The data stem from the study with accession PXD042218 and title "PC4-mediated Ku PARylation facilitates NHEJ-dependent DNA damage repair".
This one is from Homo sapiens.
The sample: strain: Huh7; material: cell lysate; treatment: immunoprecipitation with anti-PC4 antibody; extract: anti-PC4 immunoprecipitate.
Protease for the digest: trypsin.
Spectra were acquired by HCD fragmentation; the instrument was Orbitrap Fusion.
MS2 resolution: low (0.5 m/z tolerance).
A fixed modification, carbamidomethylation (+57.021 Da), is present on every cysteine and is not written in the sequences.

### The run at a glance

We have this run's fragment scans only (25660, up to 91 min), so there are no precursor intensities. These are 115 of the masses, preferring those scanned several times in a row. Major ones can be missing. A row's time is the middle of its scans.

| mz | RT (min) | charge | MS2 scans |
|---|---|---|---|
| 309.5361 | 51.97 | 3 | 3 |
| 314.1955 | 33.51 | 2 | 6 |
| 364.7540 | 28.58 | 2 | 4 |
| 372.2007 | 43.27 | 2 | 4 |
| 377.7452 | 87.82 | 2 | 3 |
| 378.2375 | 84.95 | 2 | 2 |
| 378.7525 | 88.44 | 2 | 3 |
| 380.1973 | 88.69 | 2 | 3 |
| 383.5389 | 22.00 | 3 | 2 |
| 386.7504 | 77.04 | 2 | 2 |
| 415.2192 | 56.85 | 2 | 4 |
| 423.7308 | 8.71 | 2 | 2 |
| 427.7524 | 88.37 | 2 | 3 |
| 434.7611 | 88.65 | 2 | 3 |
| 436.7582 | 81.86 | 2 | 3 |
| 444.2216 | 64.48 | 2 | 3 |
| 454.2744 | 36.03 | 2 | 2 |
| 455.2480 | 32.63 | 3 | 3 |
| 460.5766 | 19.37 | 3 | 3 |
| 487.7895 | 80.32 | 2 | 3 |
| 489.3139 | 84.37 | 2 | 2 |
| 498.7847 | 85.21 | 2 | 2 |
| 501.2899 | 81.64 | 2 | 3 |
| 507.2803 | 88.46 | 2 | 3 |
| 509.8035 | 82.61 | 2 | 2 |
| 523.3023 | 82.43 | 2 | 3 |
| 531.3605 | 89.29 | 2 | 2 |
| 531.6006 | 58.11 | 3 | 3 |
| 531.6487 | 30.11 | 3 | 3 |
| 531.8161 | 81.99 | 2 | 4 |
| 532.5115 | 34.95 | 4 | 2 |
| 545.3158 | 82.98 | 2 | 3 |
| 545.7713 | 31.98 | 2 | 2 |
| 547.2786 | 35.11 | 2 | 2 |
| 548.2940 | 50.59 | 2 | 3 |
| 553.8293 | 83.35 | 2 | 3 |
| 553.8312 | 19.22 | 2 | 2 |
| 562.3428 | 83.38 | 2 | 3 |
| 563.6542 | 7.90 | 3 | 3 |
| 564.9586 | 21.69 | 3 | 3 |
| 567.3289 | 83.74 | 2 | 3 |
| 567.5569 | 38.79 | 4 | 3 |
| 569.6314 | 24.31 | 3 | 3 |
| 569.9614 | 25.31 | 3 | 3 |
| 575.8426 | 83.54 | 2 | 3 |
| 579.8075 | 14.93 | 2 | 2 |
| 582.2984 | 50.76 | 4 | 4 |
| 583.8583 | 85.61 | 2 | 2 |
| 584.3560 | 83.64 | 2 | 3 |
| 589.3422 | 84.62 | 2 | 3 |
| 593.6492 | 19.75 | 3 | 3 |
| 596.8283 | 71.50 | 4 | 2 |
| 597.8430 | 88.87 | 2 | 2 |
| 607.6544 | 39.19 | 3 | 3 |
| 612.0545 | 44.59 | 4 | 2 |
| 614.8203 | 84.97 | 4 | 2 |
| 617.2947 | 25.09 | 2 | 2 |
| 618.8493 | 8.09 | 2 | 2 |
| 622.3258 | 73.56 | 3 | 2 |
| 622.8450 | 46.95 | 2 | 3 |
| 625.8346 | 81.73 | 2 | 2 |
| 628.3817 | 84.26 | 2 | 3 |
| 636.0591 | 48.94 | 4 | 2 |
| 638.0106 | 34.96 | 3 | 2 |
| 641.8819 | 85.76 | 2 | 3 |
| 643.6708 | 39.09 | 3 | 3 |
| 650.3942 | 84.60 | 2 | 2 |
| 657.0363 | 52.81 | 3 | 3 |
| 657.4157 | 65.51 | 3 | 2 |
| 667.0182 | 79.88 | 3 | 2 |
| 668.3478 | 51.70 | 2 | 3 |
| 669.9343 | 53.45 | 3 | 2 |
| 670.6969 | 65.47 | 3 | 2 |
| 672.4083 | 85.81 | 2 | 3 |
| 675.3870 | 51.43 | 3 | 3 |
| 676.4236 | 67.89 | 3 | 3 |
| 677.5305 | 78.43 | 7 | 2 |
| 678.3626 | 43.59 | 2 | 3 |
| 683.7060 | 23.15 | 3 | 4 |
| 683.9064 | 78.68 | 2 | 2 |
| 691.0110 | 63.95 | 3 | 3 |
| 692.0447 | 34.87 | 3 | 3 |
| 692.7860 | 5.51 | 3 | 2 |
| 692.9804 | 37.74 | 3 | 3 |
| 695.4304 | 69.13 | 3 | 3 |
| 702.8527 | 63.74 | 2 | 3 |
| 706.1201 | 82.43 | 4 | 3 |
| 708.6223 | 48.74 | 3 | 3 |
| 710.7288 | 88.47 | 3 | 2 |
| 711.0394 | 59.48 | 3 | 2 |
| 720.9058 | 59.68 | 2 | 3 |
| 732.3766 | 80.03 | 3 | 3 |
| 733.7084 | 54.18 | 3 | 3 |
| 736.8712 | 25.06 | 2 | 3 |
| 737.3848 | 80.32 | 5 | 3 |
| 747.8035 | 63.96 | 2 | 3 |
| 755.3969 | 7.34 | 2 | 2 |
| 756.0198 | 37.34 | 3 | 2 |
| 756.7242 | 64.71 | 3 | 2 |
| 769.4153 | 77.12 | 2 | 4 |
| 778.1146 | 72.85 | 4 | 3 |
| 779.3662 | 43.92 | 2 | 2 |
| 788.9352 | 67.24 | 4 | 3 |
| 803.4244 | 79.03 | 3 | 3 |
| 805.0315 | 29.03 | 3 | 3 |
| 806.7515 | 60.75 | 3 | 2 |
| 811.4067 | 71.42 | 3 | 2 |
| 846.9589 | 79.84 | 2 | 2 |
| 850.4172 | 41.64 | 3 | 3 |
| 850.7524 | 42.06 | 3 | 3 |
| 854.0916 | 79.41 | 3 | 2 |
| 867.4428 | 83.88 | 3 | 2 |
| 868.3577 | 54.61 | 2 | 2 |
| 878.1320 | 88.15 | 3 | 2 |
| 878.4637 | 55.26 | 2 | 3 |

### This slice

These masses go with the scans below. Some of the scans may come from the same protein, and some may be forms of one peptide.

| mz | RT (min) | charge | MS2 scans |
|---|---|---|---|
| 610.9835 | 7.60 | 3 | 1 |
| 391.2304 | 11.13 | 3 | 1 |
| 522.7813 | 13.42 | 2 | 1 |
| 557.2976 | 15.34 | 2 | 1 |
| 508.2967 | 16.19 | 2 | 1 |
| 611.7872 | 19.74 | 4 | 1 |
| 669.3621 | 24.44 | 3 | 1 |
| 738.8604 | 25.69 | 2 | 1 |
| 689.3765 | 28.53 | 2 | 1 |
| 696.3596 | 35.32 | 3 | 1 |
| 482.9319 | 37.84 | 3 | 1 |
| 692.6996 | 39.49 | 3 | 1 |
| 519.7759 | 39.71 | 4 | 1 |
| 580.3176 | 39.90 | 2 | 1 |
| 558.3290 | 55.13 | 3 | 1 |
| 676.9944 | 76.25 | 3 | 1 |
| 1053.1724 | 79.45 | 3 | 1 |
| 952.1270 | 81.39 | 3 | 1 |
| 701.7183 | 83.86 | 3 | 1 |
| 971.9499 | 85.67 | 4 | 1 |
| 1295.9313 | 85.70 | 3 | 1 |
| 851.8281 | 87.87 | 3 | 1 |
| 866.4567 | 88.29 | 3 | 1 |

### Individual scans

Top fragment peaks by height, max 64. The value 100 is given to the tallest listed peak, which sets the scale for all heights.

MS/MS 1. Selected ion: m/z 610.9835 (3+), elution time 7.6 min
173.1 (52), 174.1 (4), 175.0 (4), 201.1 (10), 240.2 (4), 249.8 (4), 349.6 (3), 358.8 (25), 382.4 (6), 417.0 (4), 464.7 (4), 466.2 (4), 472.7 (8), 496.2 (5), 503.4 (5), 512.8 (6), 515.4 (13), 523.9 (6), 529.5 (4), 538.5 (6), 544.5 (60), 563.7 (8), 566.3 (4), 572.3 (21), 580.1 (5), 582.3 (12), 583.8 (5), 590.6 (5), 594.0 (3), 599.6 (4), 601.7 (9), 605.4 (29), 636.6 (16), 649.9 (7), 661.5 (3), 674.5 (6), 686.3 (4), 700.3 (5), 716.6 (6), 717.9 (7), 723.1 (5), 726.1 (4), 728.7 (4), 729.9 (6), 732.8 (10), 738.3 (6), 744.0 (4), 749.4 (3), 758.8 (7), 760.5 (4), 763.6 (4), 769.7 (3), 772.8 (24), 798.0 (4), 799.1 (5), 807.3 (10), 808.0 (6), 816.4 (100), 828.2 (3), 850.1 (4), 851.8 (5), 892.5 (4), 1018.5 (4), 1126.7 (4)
Top hit: SISGSKKPTNDSNPSRR
Estimated confidence: 99%
Fragment matches: 515.4: y4+, 716.6: y6+, 358.8: y6++, 523.9: y9++, 572.3: y10++, 636.6: y11++, 744.0: y13++, 772.8: y14++, 816.4: y15++, 544.5: y15+++, 582.3: y16+++, 201.1: b2+, 601.7: b12++, 807.3: y15-H2O++, 173.1: a2+, 605.4: prec-H2O+++

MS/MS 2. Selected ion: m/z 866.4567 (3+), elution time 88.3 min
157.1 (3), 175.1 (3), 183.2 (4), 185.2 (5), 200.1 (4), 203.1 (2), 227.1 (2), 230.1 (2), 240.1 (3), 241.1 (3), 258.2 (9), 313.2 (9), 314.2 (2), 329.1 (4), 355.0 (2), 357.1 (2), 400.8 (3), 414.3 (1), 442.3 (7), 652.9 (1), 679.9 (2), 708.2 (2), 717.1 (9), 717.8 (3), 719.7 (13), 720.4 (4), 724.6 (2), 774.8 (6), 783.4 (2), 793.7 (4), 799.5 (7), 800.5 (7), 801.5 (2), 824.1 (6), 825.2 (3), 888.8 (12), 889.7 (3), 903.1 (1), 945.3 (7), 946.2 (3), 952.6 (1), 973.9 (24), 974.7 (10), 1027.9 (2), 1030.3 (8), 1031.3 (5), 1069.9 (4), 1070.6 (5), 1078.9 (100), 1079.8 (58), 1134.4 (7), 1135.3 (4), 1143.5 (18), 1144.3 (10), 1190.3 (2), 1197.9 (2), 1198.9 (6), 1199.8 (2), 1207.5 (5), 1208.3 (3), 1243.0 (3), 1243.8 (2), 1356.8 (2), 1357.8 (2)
Top hit: LAQEPLGLEVDQFLEDVRLQER
Estimated confidence: 99%
Fragment matches: 175.1: y1+, 800.5: y6+, 400.8: y6++, 717.1: y11++, 824.1: y13++, 888.8: y14++, 945.3: y15++, 973.9: y16++, 1030.3: y17++, 1078.9: y18++, 719.7: y18+++, 1143.5: y19++, 1207.5: y20++, 1243.0: y21++, 185.2: b2+, 313.2: b3+, 442.3: b4+, 801.5: y6+ iso1

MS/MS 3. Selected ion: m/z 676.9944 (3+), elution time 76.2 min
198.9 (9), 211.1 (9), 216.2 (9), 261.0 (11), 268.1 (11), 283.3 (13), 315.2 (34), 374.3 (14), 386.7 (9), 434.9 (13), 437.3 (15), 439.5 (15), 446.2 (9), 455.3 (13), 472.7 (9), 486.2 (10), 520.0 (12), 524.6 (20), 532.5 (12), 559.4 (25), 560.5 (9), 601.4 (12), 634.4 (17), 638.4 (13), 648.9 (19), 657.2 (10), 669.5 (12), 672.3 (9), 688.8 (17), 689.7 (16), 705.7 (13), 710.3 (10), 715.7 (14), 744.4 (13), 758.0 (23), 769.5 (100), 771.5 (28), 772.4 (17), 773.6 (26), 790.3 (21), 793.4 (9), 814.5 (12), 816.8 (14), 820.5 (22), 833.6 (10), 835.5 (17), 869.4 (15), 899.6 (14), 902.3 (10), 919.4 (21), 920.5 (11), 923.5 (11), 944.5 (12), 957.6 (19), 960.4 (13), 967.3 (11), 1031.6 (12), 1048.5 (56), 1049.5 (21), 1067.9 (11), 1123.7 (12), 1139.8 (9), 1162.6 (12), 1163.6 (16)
Top hit: GPKSDDDGFEIVPIEDPAK
Estimated confidence: 99%
Fragment matches: 315.2: y3+, 559.4: y5+, 672.3: y6+, 769.5: y7+, 434.9: y8++, 715.7: y13++, 283.3: b3+, 386.7: b8++, 919.4: b9+, 1048.5: b10+, 744.4: a8+, 560.5: y5+ iso1, 920.5: b9+ iso1, 1049.5: b10+ iso1

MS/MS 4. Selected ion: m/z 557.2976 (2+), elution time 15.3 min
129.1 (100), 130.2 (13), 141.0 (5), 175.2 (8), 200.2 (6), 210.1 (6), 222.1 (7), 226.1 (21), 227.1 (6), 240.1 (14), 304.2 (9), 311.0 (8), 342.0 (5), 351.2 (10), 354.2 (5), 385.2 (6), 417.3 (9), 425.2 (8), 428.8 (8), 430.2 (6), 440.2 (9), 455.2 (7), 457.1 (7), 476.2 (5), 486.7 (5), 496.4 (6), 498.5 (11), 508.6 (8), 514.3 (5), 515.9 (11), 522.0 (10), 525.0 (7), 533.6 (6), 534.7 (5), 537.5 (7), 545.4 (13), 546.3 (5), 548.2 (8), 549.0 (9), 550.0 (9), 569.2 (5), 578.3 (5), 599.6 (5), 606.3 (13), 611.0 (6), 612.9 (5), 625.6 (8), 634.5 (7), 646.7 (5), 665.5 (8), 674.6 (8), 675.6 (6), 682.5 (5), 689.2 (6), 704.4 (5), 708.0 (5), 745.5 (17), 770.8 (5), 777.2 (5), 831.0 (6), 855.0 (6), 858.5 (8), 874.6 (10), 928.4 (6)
Top hit: (pyro)-QKEAEKLER
Estimated confidence: 99%
Fragment matches: 175.2: y1+, 304.2: y2+, 417.3: y3+, 545.4: y4+, 674.6: y5+, 745.5: y6+, 874.6: y7+, 240.1: b2+, 440.2: b4+, 569.2: b5+, 222.1: b2-H2O+, 351.2: b3-H2O+, 548.2: prec-H2O++, 546.3: y4+ iso1

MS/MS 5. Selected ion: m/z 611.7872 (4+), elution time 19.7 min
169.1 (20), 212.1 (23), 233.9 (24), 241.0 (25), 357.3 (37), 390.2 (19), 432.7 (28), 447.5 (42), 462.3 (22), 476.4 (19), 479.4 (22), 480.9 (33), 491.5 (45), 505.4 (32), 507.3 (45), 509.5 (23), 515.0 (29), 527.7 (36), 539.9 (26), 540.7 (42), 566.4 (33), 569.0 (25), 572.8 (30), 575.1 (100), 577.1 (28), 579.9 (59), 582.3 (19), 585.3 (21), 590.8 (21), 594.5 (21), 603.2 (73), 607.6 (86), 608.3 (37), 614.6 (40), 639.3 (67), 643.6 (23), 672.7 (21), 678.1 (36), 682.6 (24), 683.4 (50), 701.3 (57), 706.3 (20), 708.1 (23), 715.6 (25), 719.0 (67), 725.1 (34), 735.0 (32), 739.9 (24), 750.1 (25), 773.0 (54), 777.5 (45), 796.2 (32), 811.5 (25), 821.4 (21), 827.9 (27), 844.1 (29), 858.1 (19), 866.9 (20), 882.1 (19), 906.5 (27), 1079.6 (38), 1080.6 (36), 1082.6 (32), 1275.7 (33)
Top hit: LKESGHGNSVCPVTSNYHSSQR
Estimated confidence: 90%
Fragment matches: 390.2: y3+, 614.6: y5+, 777.5: y6+, 1079.6: y9+, 1275.7: y11+, 479.4: y12+++, 811.5: y14++, 505.4: b10++, 585.3: b11++, 683.4: b13++, 725.1: b14-H2O++, 607.6: prec-H2O++++

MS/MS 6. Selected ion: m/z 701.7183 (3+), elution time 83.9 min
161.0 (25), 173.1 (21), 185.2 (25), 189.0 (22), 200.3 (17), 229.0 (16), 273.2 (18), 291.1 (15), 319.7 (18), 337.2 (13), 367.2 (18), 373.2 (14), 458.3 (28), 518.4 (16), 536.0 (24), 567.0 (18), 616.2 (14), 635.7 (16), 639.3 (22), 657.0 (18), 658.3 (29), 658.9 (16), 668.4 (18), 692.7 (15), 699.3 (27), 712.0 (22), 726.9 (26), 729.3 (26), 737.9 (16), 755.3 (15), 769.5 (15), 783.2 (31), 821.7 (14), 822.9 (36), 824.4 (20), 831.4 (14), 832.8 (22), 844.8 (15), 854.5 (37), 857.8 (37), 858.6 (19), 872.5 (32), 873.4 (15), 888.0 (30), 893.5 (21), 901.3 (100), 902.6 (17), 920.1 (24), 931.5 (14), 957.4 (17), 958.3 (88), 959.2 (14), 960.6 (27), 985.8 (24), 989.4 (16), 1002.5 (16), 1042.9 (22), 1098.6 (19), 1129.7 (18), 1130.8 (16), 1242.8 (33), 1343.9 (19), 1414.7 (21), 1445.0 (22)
Top hit: TSLSANNATLEKQLIELTR as its M+1 isotope
Estimated confidence: 85%
Other contenders: TSLSAN(deam)NATLEKQLIELTR (confidence 5%); TSLSANN(deam)ATLEKQLIELTR (confidence 5%)
Fragment matches under the best match: 518.4: y4+, 872.5: y7+, 1129.7: y9+, 1242.8: y10+, 1343.9: y11+, 1414.7: y12+, 901.3: y16++, 189.0: b2+, 616.2: b12++, 854.5: y7-H2O+, 161.0: a2+, 857.8: y15++ or b16++, 873.4: y7+ iso1, 1130.8: y9+ iso1

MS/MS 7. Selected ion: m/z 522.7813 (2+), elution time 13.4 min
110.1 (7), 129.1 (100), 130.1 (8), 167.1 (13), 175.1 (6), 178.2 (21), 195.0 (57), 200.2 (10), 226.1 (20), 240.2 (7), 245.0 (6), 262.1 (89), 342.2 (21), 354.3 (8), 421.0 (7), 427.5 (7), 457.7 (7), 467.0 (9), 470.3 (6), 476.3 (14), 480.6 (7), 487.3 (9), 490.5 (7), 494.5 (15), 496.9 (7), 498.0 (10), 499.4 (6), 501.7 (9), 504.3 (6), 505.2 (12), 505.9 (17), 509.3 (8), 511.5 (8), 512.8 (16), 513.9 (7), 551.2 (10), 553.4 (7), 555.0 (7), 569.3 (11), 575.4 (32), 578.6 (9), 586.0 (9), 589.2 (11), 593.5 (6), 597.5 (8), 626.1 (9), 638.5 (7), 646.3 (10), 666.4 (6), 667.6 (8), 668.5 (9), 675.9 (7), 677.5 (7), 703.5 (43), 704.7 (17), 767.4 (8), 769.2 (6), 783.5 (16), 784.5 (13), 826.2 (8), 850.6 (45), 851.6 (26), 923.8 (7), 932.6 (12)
Top hit: GHFKVVDSR
Estimated confidence: 99%
Fragment matches: 175.1: y1+, 262.1: y2+, 476.3: y4+, 575.4: y5+, 703.5: y6+, 850.6: y7+, 494.5: y8++, 195.0: b2+, 342.2: b3+, 470.3: b4+, 569.3: b5+, 668.5: b6+, 783.5: b7+, 167.1: a2+, 110.1: H immonium, 704.7: y6+ iso1, 851.6: y7+ iso1

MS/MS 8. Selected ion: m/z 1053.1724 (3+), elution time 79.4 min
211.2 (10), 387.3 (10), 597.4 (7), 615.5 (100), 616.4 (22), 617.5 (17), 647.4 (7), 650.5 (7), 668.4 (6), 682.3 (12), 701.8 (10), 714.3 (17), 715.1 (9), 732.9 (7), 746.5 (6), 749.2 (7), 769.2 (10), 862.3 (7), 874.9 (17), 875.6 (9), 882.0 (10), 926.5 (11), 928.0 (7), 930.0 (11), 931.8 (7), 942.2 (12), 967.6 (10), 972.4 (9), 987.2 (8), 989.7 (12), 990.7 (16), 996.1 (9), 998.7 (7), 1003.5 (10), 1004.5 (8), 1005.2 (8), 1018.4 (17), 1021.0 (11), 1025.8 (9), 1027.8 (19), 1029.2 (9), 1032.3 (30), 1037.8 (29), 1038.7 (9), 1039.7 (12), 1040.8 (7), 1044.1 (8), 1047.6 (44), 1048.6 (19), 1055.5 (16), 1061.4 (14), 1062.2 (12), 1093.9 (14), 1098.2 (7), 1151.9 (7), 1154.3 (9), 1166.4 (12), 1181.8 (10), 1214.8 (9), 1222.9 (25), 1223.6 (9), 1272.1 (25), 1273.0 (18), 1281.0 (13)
Top hit: M(ox)RLTEVQDDKEEEEEENPLLVPLEEK
Estimated confidence: 90%
Fragment matches: 615.5: y5+, 1037.8: y9+, 1151.9: y10+, 1281.0: y11+, 1027.8: y17++, 647.4: b5+, 746.5: b6+, 989.7: b8+, 1061.4: b17++, 1166.4: b19++, 1222.9: b20++, 1272.1: b21++, 387.3: y3-H2O+, 597.4: y5-H2O+, 1214.8: b10-H2O+, 1047.6: prec-H2O+++, 616.4: y5+ iso1, 1038.7: y9+ iso1

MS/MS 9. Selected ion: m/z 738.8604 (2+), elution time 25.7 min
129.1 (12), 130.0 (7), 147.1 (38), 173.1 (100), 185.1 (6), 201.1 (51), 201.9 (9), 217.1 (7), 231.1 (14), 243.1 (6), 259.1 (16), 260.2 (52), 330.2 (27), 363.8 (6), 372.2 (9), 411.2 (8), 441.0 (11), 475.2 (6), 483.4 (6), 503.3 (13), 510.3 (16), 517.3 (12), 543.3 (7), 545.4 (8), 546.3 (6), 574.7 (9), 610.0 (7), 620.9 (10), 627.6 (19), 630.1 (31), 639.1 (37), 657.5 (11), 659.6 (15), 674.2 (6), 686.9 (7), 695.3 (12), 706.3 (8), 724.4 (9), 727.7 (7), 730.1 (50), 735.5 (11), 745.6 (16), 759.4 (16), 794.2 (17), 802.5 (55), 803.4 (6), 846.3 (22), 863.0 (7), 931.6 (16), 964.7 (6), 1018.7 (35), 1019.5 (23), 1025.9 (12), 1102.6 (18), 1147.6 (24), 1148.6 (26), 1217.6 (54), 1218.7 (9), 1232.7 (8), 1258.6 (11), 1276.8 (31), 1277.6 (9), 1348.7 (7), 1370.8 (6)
Top hit: EAEKDTSGEAAVAAK
Estimated confidence: 98%
Fragment matches: 147.1: y1+, 659.6: y7+, 1019.5: y11+, 1147.6: y12+, 574.7: y12++, 1276.8: y13+, 639.1: y13++, 201.1: b2+, 330.2: b3+, 1018.7: b10+, 129.1: y1-H2O+, 1258.6: y13-H2O+, 657.5: b6-NH3+, 173.1: a2+, 630.1: y13-H2O++ or b13++, 730.1: prec-H2O++, 1277.6: y13+ iso1

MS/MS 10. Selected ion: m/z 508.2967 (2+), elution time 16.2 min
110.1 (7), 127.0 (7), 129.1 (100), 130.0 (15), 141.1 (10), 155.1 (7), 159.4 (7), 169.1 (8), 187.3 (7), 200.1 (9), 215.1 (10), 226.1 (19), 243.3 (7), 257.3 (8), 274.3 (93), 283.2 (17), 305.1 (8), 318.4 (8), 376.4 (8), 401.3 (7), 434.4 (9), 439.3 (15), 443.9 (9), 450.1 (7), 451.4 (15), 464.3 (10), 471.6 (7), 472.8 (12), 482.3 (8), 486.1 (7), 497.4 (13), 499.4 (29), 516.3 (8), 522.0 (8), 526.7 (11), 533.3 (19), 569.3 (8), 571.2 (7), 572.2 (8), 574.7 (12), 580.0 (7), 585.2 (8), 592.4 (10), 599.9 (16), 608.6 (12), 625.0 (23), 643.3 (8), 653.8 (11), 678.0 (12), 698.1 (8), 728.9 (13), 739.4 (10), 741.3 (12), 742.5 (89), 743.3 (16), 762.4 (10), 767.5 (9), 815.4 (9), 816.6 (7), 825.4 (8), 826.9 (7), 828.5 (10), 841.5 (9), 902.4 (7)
Top hit: (ac)-SGASVKVAVR
Estimated confidence: 50%
Fragment matches: 274.3: y2+, 443.9: y9++, 742.5: b8+, 841.5: b9+, 257.3: y2-NH3+, 169.1: b2-H2O+, 572.2: b6+ or y5+, 499.4: prec-H2O++, 743.3: b8+ iso1

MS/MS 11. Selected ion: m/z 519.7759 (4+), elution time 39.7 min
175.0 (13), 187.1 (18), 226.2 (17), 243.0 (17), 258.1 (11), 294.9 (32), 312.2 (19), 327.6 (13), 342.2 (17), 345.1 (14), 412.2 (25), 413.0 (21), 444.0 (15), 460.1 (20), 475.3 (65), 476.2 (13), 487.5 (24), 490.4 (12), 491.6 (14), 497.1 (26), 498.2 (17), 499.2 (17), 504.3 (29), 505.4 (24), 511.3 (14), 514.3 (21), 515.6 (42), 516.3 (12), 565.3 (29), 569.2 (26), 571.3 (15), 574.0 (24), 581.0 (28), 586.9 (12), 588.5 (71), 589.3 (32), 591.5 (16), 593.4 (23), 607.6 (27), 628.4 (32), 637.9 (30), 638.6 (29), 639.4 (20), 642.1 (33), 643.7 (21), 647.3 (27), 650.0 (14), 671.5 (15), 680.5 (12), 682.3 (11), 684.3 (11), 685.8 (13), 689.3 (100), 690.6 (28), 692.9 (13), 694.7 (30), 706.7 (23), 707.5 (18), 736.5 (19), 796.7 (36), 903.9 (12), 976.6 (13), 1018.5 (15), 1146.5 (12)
Top hit: KKPKAEGYAEGDLTLYHR
Estimated confidence: 99%
Fragment matches: 175.0: y1+, 312.2: y2+, 475.3: y3+, 588.5: y4+, 294.9: y4++, 689.3: y5+, 607.6: y16+++, 682.3: b6+, 487.5: b9++, 637.9: b12++, 694.7: b13++, 571.3: y4-NH3+ or b11-H2O++, 515.6: prec-H2O++++, 476.2: y3+ iso1

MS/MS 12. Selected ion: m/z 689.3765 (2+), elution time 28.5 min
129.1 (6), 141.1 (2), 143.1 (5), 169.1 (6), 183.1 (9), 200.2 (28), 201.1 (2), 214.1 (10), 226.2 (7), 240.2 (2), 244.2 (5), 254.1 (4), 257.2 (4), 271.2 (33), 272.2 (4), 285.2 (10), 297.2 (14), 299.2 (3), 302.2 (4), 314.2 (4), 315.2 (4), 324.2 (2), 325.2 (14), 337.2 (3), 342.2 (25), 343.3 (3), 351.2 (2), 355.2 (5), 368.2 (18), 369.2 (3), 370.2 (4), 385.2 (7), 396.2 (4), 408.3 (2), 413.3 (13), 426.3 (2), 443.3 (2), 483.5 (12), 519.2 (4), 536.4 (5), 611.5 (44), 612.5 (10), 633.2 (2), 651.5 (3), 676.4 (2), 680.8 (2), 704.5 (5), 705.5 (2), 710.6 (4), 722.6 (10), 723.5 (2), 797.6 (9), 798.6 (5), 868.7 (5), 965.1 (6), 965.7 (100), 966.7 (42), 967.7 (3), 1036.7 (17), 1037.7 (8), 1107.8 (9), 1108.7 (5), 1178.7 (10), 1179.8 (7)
Top hit: AQAAAPASVPAQAPK
Estimated confidence: 99%
Fragment matches: 244.2: y2+, 315.2: y3+, 443.3: y4+, 611.5: y6+, 710.6: y7+, 797.6: y8+, 868.7: y9+, 965.7: y10+, 483.5: y10++, 1036.7: y11+, 1107.8: y12+, 1178.7: y13+, 200.2: b2+, 271.2: b3+, 342.2: b4+, 413.3: b5+, 129.1: y1-H2O+, 226.2: y2-H2O+, 297.2: y3-H2O+, 426.3: y4-NH3+, 183.1: b2-NH3+, 324.2: b4-H2O+, 325.2: b4-NH3+, 396.2: b5-NH3+, 651.5: b8-NH3+, 314.2: a4+, 385.2: a5+, 612.5: y6+ iso1, 798.6: y8+ iso1, 966.7: y10+ iso1, 1037.7: y11+ iso1, 1108.7: y12+ iso1, 1179.8: y13+ iso1

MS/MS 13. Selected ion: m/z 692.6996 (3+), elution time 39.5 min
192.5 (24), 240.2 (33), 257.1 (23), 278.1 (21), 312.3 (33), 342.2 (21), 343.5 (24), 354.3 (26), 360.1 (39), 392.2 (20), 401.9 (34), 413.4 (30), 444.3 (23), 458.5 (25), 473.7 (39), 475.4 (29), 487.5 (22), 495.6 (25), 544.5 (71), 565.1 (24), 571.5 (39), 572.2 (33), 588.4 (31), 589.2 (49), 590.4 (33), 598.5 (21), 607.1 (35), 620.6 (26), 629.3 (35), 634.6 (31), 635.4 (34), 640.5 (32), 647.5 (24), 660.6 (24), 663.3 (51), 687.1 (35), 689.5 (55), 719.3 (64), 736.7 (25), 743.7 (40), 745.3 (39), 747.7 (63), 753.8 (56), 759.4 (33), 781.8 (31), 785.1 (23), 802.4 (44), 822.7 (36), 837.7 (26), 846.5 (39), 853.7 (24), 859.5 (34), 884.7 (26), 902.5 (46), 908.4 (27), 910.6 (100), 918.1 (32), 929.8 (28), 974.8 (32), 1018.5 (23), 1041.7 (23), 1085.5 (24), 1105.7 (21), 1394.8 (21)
The same neutral mass as scan 11, in a different charge state and at about the same time. Shared peaks include that scan's b9++, y2+, y3+, y4+ and y5+.
Top hit: KKPKAEGYAEGDLTLYHR
Estimated confidence: 99%
Fragment matches: 312.3: y2+, 475.4: y3+, 588.4: y4+, 689.5: y5+, 802.4: y6+, 401.9: y6++, 1394.8: y12+, 910.6: y16++, 974.8: y17++, 257.1: b2+, 354.3: b3+, 342.2: b6++, 902.5: b8+, 487.5: b9++, 745.3: b14++, 589.2: b16+++, 660.6: y11-H2O++, 1085.5: y9-H2O+ or b10-NH3+, 687.1: prec-H2O+++

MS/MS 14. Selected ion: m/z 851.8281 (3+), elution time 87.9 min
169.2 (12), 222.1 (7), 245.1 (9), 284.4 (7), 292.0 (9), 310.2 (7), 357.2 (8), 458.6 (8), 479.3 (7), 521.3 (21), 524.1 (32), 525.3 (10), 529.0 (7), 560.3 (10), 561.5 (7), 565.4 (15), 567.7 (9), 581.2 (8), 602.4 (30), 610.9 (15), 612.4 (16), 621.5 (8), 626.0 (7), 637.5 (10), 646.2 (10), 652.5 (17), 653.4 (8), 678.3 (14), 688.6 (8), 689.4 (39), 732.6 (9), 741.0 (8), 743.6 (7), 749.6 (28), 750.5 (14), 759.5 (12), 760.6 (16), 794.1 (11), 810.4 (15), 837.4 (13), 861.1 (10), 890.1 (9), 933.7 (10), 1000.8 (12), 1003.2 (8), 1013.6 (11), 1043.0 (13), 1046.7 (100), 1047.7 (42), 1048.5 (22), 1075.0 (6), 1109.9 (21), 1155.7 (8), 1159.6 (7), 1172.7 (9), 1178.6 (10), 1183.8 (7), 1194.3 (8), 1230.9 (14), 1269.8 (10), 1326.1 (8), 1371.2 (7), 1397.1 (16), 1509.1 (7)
Top hit: APAPPLVLPPKELALPLFSPATASR
Estimated confidence: 90%
Fragment matches: 602.4: y6+, 689.4: y7+, 1046.7: y10+, 524.1: y10++, 1159.6: y11+, 1230.9: y12+, 169.2: b2+, 759.5: b8+, 794.1: b16-H2O++, 1047.7: y10+ iso1

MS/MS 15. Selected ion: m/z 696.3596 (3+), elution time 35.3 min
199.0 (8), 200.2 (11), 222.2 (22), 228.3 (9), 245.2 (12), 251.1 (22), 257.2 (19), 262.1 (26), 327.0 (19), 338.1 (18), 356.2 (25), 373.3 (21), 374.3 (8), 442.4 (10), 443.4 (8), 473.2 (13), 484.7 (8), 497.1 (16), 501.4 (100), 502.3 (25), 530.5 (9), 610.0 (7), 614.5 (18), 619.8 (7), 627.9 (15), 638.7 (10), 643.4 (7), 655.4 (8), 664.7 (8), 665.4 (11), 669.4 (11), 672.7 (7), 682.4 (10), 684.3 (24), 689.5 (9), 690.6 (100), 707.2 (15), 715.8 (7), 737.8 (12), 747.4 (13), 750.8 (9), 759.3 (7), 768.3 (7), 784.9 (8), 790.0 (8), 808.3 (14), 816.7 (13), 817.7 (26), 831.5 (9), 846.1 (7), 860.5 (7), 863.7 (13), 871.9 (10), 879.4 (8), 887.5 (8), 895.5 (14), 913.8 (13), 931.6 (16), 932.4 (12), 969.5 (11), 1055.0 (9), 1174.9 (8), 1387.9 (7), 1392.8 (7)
Top hit: ESKQNLNVDKDTTLPASAR
Estimated confidence: 99%
Fragment matches: 501.4: y5+, 614.5: y6+, 816.7: y8+, 931.6: y9+, 530.5: y10++, 1174.9: y11+, 1387.9: y13+, 750.8: y14++, 808.3: y15++, 871.9: y16++, 473.2: b4+, 737.8: b13++, 638.7: b18+++, 895.5: b8-H2O+, 690.6: prec-H2O+++, 502.3: y5+ iso1, 932.4: y9+ iso1

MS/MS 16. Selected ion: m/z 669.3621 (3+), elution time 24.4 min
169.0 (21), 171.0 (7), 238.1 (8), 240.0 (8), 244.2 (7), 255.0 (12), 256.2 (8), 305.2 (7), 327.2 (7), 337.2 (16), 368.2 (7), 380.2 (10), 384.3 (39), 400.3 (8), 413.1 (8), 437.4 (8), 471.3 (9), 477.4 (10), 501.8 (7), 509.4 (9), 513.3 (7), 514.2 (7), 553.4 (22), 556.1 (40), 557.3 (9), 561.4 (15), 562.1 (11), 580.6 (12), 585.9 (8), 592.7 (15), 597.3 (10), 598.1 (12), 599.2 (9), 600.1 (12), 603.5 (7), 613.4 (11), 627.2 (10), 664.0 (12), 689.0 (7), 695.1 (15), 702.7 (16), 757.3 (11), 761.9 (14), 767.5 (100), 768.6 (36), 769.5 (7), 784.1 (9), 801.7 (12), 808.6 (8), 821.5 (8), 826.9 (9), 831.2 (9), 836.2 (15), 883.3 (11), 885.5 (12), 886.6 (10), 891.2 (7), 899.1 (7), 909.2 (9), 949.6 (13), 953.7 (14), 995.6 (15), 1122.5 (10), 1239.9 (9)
Top hit: DQTKAQAAAPASVPAQAPKR
Estimated confidence: 90%
Fragment matches: 400.3: y3+, 471.3: y4+, 767.5: y7+, 384.3: y7++, 953.7: y9+, 477.4: y9++, 561.4: y11++, 597.3: y12++, 244.2: b2+, 885.5: b9+, 327.2: b3-H2O+

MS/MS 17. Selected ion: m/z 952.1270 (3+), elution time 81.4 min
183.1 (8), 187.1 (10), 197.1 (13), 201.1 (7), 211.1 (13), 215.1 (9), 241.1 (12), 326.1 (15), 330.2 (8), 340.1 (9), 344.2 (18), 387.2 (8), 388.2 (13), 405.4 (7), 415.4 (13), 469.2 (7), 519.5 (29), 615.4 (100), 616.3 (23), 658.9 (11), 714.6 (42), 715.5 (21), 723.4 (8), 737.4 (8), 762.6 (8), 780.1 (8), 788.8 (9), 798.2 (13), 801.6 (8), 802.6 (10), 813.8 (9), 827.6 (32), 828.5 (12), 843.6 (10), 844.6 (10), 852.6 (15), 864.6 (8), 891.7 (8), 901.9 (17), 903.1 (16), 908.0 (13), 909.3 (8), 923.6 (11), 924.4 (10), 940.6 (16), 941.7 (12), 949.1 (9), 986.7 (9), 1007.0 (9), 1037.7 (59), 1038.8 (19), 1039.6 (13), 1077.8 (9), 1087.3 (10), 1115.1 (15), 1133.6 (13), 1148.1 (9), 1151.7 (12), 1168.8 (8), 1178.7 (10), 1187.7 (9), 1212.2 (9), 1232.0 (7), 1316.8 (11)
Compared with scan 8, this peptide measures about 303.14 Da lighter. Recurring here: scan 8's y5+, y9+ and y10+. Shifted by that mass: scan 8's b5+ to 344.2 (b3+ here).
Top hit: LTEVQDDKEEEEEENPLLVPLEEK
Estimated confidence: 99%
Fragment matches: 405.4: y3+, 615.4: y5+, 714.6: y6+, 827.6: y7+, 940.6: y8+, 1037.7: y9+, 519.5: y9++, 1151.7: y10+, 215.1: b2+, 344.2: b3+, 801.6: b7+, 1187.7: b10+, 1316.8: b11+, 658.9: b11++, 723.4: b12++, 852.6: b14++, 909.3: b15++, 387.2: y3-H2O+, 388.2: y3-NH3+, 923.6: y8-NH3+, 197.1: b2-H2O+, 326.1: b3-H2O+, 843.6: b14-H2O++, 949.1: b16-H2O++, 187.1: a2+, 1133.6: y10-H2O+ or y19-H2O++, 616.3: y5+ iso1, 715.5: y6+ iso1, 828.5: y7+ iso1, 941.7: y8+ iso1, 1038.8: y9+ iso1

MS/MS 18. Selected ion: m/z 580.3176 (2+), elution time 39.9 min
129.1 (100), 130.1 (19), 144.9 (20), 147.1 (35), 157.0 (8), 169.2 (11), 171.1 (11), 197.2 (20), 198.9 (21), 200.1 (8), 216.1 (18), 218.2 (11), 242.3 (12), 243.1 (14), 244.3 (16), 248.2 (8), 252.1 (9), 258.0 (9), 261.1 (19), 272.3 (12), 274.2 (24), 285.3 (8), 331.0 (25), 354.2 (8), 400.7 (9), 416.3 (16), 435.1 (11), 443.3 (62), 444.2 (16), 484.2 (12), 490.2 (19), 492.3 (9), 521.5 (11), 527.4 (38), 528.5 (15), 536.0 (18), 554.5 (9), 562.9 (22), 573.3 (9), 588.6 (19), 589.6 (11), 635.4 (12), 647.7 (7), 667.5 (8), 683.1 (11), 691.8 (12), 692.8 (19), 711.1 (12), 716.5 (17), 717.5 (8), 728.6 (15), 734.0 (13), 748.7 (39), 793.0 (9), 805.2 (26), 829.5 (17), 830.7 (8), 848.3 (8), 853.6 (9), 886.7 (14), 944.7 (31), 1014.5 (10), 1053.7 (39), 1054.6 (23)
Top hit: TATGLGSKEAPK
Estimated confidence: 98%
Fragment matches: 147.1: y1+, 244.3: y2+, 829.5: y8+, 886.7: y9+, 274.2: b3+, 588.6: b7+, 129.1: y1-H2O+, 554.5: y5-H2O+, 416.3: a5+, 716.5: y7+ or b8+, 830.7: y8+ iso1

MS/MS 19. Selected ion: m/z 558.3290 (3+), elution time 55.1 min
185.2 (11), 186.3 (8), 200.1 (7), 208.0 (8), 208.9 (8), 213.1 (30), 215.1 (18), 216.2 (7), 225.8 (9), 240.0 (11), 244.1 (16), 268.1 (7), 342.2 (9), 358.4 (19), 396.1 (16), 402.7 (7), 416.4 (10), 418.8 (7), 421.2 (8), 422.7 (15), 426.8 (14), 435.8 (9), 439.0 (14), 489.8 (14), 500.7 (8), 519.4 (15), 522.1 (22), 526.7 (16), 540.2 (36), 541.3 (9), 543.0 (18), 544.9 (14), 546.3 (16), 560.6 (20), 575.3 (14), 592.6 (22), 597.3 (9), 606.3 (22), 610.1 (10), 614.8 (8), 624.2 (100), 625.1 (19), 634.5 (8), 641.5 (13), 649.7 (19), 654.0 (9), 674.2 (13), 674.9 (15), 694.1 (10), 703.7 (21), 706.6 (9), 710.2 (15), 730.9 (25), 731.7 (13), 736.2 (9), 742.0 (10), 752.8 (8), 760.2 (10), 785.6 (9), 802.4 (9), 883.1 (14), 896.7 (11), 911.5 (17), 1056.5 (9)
Top hit: no peptide assigned

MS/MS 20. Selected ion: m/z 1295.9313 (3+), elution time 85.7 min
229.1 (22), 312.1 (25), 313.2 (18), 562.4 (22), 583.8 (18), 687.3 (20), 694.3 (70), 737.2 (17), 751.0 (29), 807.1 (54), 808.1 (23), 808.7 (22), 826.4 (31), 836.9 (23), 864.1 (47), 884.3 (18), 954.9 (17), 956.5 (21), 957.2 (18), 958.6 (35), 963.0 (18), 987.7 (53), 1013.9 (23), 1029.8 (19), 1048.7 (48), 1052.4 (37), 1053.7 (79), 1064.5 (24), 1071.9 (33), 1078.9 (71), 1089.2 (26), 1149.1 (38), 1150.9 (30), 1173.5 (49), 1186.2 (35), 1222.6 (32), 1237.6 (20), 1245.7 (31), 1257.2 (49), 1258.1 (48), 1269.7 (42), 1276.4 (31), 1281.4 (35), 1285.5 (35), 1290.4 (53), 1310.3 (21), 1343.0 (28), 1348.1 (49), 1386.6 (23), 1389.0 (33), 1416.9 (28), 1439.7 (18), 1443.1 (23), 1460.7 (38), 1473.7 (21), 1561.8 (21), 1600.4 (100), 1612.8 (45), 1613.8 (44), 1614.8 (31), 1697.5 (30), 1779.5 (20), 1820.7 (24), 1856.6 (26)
Top hit: DLIDNSFNRYTFNEDEGELPEWFVQEEKQHR as its M+1 isotope
Estimated confidence: 80%
Fragment matches: 312.1: y2+, 826.4: y6+, 1053.7: y8+, 1386.6: y10+, 1612.8: y12+, 807.1: y12++, 956.5: y15++, 1078.9: y17++, 229.1: b2+, 987.7: b16++, 1343.0: b22++, 1416.9: b23++, 1237.6: b30+++, 1613.8: y12+ iso1

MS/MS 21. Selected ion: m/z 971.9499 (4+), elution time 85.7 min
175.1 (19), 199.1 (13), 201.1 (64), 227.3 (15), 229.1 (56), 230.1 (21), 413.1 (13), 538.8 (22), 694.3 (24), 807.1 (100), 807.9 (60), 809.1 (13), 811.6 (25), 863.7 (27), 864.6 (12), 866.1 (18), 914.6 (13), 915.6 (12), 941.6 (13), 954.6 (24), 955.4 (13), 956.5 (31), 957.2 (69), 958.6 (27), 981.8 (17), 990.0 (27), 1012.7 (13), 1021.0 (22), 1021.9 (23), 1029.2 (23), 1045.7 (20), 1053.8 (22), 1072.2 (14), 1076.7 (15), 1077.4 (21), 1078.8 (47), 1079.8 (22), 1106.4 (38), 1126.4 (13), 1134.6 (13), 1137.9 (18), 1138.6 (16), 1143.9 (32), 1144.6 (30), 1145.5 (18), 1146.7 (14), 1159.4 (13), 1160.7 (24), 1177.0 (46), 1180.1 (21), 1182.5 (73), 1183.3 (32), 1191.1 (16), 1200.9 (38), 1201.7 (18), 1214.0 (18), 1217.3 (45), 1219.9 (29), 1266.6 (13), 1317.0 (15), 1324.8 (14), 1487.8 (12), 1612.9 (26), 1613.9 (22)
Top hit: DLIDNSFNRYTFNEDEGELPEWFVQEEKQHR
Estimated confidence: 90%
Fragment matches: 175.1: y1+, 954.6: y7+, 1053.8: y8+, 1200.9: y9+, 1612.9: y12+, 807.1: y12++, 863.7: y13++, 956.5: y15++, 1021.0: y16++, 1078.8: y17++, 1076.7: y25+++, 1143.9: y27+++, 1219.9: y29+++, 229.1: b2+, 1191.1: y19-H2O++, 201.1: a2+, 955.4: y7+ iso1, 1201.7: y9+ iso1, 1613.9: y12+ iso1

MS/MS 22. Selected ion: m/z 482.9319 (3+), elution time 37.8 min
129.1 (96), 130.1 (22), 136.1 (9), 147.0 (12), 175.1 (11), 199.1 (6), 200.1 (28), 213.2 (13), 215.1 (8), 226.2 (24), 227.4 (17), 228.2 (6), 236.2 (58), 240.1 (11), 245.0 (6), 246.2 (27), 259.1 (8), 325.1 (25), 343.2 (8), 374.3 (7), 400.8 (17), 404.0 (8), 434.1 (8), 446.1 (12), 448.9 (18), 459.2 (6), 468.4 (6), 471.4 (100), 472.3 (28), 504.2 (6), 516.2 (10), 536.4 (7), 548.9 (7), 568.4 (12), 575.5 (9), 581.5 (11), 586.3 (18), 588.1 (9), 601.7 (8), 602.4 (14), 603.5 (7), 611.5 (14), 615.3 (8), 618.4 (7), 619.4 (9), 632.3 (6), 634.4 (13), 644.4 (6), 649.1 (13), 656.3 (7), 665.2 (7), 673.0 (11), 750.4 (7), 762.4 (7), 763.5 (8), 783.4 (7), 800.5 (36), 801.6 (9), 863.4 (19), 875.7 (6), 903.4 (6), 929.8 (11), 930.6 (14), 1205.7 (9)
Top hit: IKEFEDVDPKVK
Estimated confidence: 99%
Fragment matches: 147.0: y1+, 246.2: y2+, 374.3: y3+, 471.4: y4+, 236.2: y4++, 586.3: y5+, 800.5: y7+, 400.8: y7++, 1205.7: y10+, 762.4: b6+, 129.1: y1-H2O+, 228.2: y2-H2O+, 568.4: y5-H2O+, 472.3: y4+ iso1, 801.6: y7+ iso1

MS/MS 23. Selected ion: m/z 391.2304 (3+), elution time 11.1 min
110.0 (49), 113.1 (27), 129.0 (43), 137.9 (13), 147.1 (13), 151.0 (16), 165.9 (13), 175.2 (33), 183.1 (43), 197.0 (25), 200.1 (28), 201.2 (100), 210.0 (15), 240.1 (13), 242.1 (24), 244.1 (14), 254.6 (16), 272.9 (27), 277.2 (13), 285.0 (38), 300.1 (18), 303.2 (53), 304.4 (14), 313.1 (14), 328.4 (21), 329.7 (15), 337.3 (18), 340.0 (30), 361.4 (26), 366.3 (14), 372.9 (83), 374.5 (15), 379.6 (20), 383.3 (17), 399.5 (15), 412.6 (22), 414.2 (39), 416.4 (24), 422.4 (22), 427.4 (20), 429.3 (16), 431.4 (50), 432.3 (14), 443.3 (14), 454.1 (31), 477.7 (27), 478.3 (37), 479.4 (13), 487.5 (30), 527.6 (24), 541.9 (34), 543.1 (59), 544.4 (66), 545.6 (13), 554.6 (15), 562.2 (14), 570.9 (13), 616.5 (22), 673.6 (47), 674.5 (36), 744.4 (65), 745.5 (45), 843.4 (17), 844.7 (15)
Top hit: AQEVAELKRK
Estimated confidence: 99%
Fragment matches: 147.1: y1+, 303.2: y2+, 431.4: y3+, 544.4: y4+, 272.9: y4++, 337.3: y5++, 744.4: y6+, 372.9: y6++, 422.4: y7++, 200.1: b2+, 183.1: b2-NH3+, 432.3: y3+ iso1, 545.6: y4+ iso1

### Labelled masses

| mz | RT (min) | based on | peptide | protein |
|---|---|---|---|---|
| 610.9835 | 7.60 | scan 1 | SISGSKKPTNDSNPSRR | SPTY2D1 |
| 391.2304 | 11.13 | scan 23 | AQEVAELKRK | FTSJ3 |
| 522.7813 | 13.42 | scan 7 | GHFKVVDSR | FTSJ3 |
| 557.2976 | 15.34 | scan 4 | (pyro)-QKEAEKLER | NOP53 |
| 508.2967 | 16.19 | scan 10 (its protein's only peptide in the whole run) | (ac)-SGASVKVAVR (uncertain) | KIF1B, if the peptide is right (rests on one peptide) |
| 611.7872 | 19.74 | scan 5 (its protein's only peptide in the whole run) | LKESGHGNSVCPVTSNYHSSQR | SENP2 (rests on one peptide) |
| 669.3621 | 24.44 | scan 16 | DQTKAQAAAPASVPAQAPKR | RPL29 |
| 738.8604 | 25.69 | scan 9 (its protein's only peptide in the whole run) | EAEKDTSGEAAVAAK | APC2 (rests on one peptide) |
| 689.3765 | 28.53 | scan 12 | AQAAAPASVPAQAPK | RPL29 |
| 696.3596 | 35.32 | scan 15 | ESKQNLNVDKDTTLPASAR | HMMR |
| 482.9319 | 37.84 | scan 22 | IKEFEDVDPKVK | TAF3 |
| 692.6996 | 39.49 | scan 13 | KKPKAEGYAEGDLTLYHR | FTSJ3 |
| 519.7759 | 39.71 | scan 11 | KKPKAEGYAEGDLTLYHR | FTSJ3 |
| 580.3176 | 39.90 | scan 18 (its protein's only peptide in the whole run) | TATGLGSKEAPK | FAM90A27P (rests on one peptide) |
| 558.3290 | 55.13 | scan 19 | unknown | - |
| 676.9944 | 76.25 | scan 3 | GPKSDDDGFEIVPIEDPAK | FTSJ3 |
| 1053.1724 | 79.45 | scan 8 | M(ox)RLTEVQDDKEEEEEENPLLVPLEEK | FTSJ3 |
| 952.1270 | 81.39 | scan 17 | LTEVQDDKEEEEEENPLLVPLEEK | FTSJ3 |
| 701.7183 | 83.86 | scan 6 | TSLSANNATLEKQLIELTR as its M+1 isotope | HMMR |
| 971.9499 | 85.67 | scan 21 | DLIDNSFNRYTFNEDEGELPEWFVQEEKQHR | FTSJ3 |
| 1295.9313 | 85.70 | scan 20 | DLIDNSFNRYTFNEDEGELPEWFVQEEKQHR as its M+1 isotope (uncertain) | FTSJ3, if the peptide is right |
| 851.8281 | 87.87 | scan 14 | APAPPLVLPPKELALPLFSPATASR | TAF3 |
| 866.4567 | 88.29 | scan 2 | LAQEPLGLEVDQFLEDVRLQER | NOP53 |

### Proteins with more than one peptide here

- Scans 2 and 4: 2 peptides of Ribosome biogenesis protein NOP53 (NOP53, Q9NZM5). These scans cover residues 51-72 and 269-277 of its 478 residues.
- Scans 3, 7, 8, 11, 13, 17, 21 and 23: 7 peptides of pre-rRNA 2'-O-ribose RNA methyltransferase FTSJ3 (FTSJ3, Q8IY81). These scans cover residues 234-251, 377-386, 493-518, 641-659, 683-713 and 819-827 of its 847 residues. Scan 20 may belong here too.
- Scans 6 and 15: 2 peptides of Hyaluronan mediated motility receptor (HMMR, O75330). These scans cover residues 49-67 and 127-145 of its 724 residues.
- Scans 12 and 16: 2 peptides of Large ribosomal subunit protein eL29 (RPL29, P47914). These scans cover residues 131-150 of its 159 residues.
- Scans 14 and 22: 2 peptides of Transcription initiation factor TFIID subunit 3 (TAF3, Q5VWG9). These scans cover residues 592-603 and 649-673 of its 929 residues.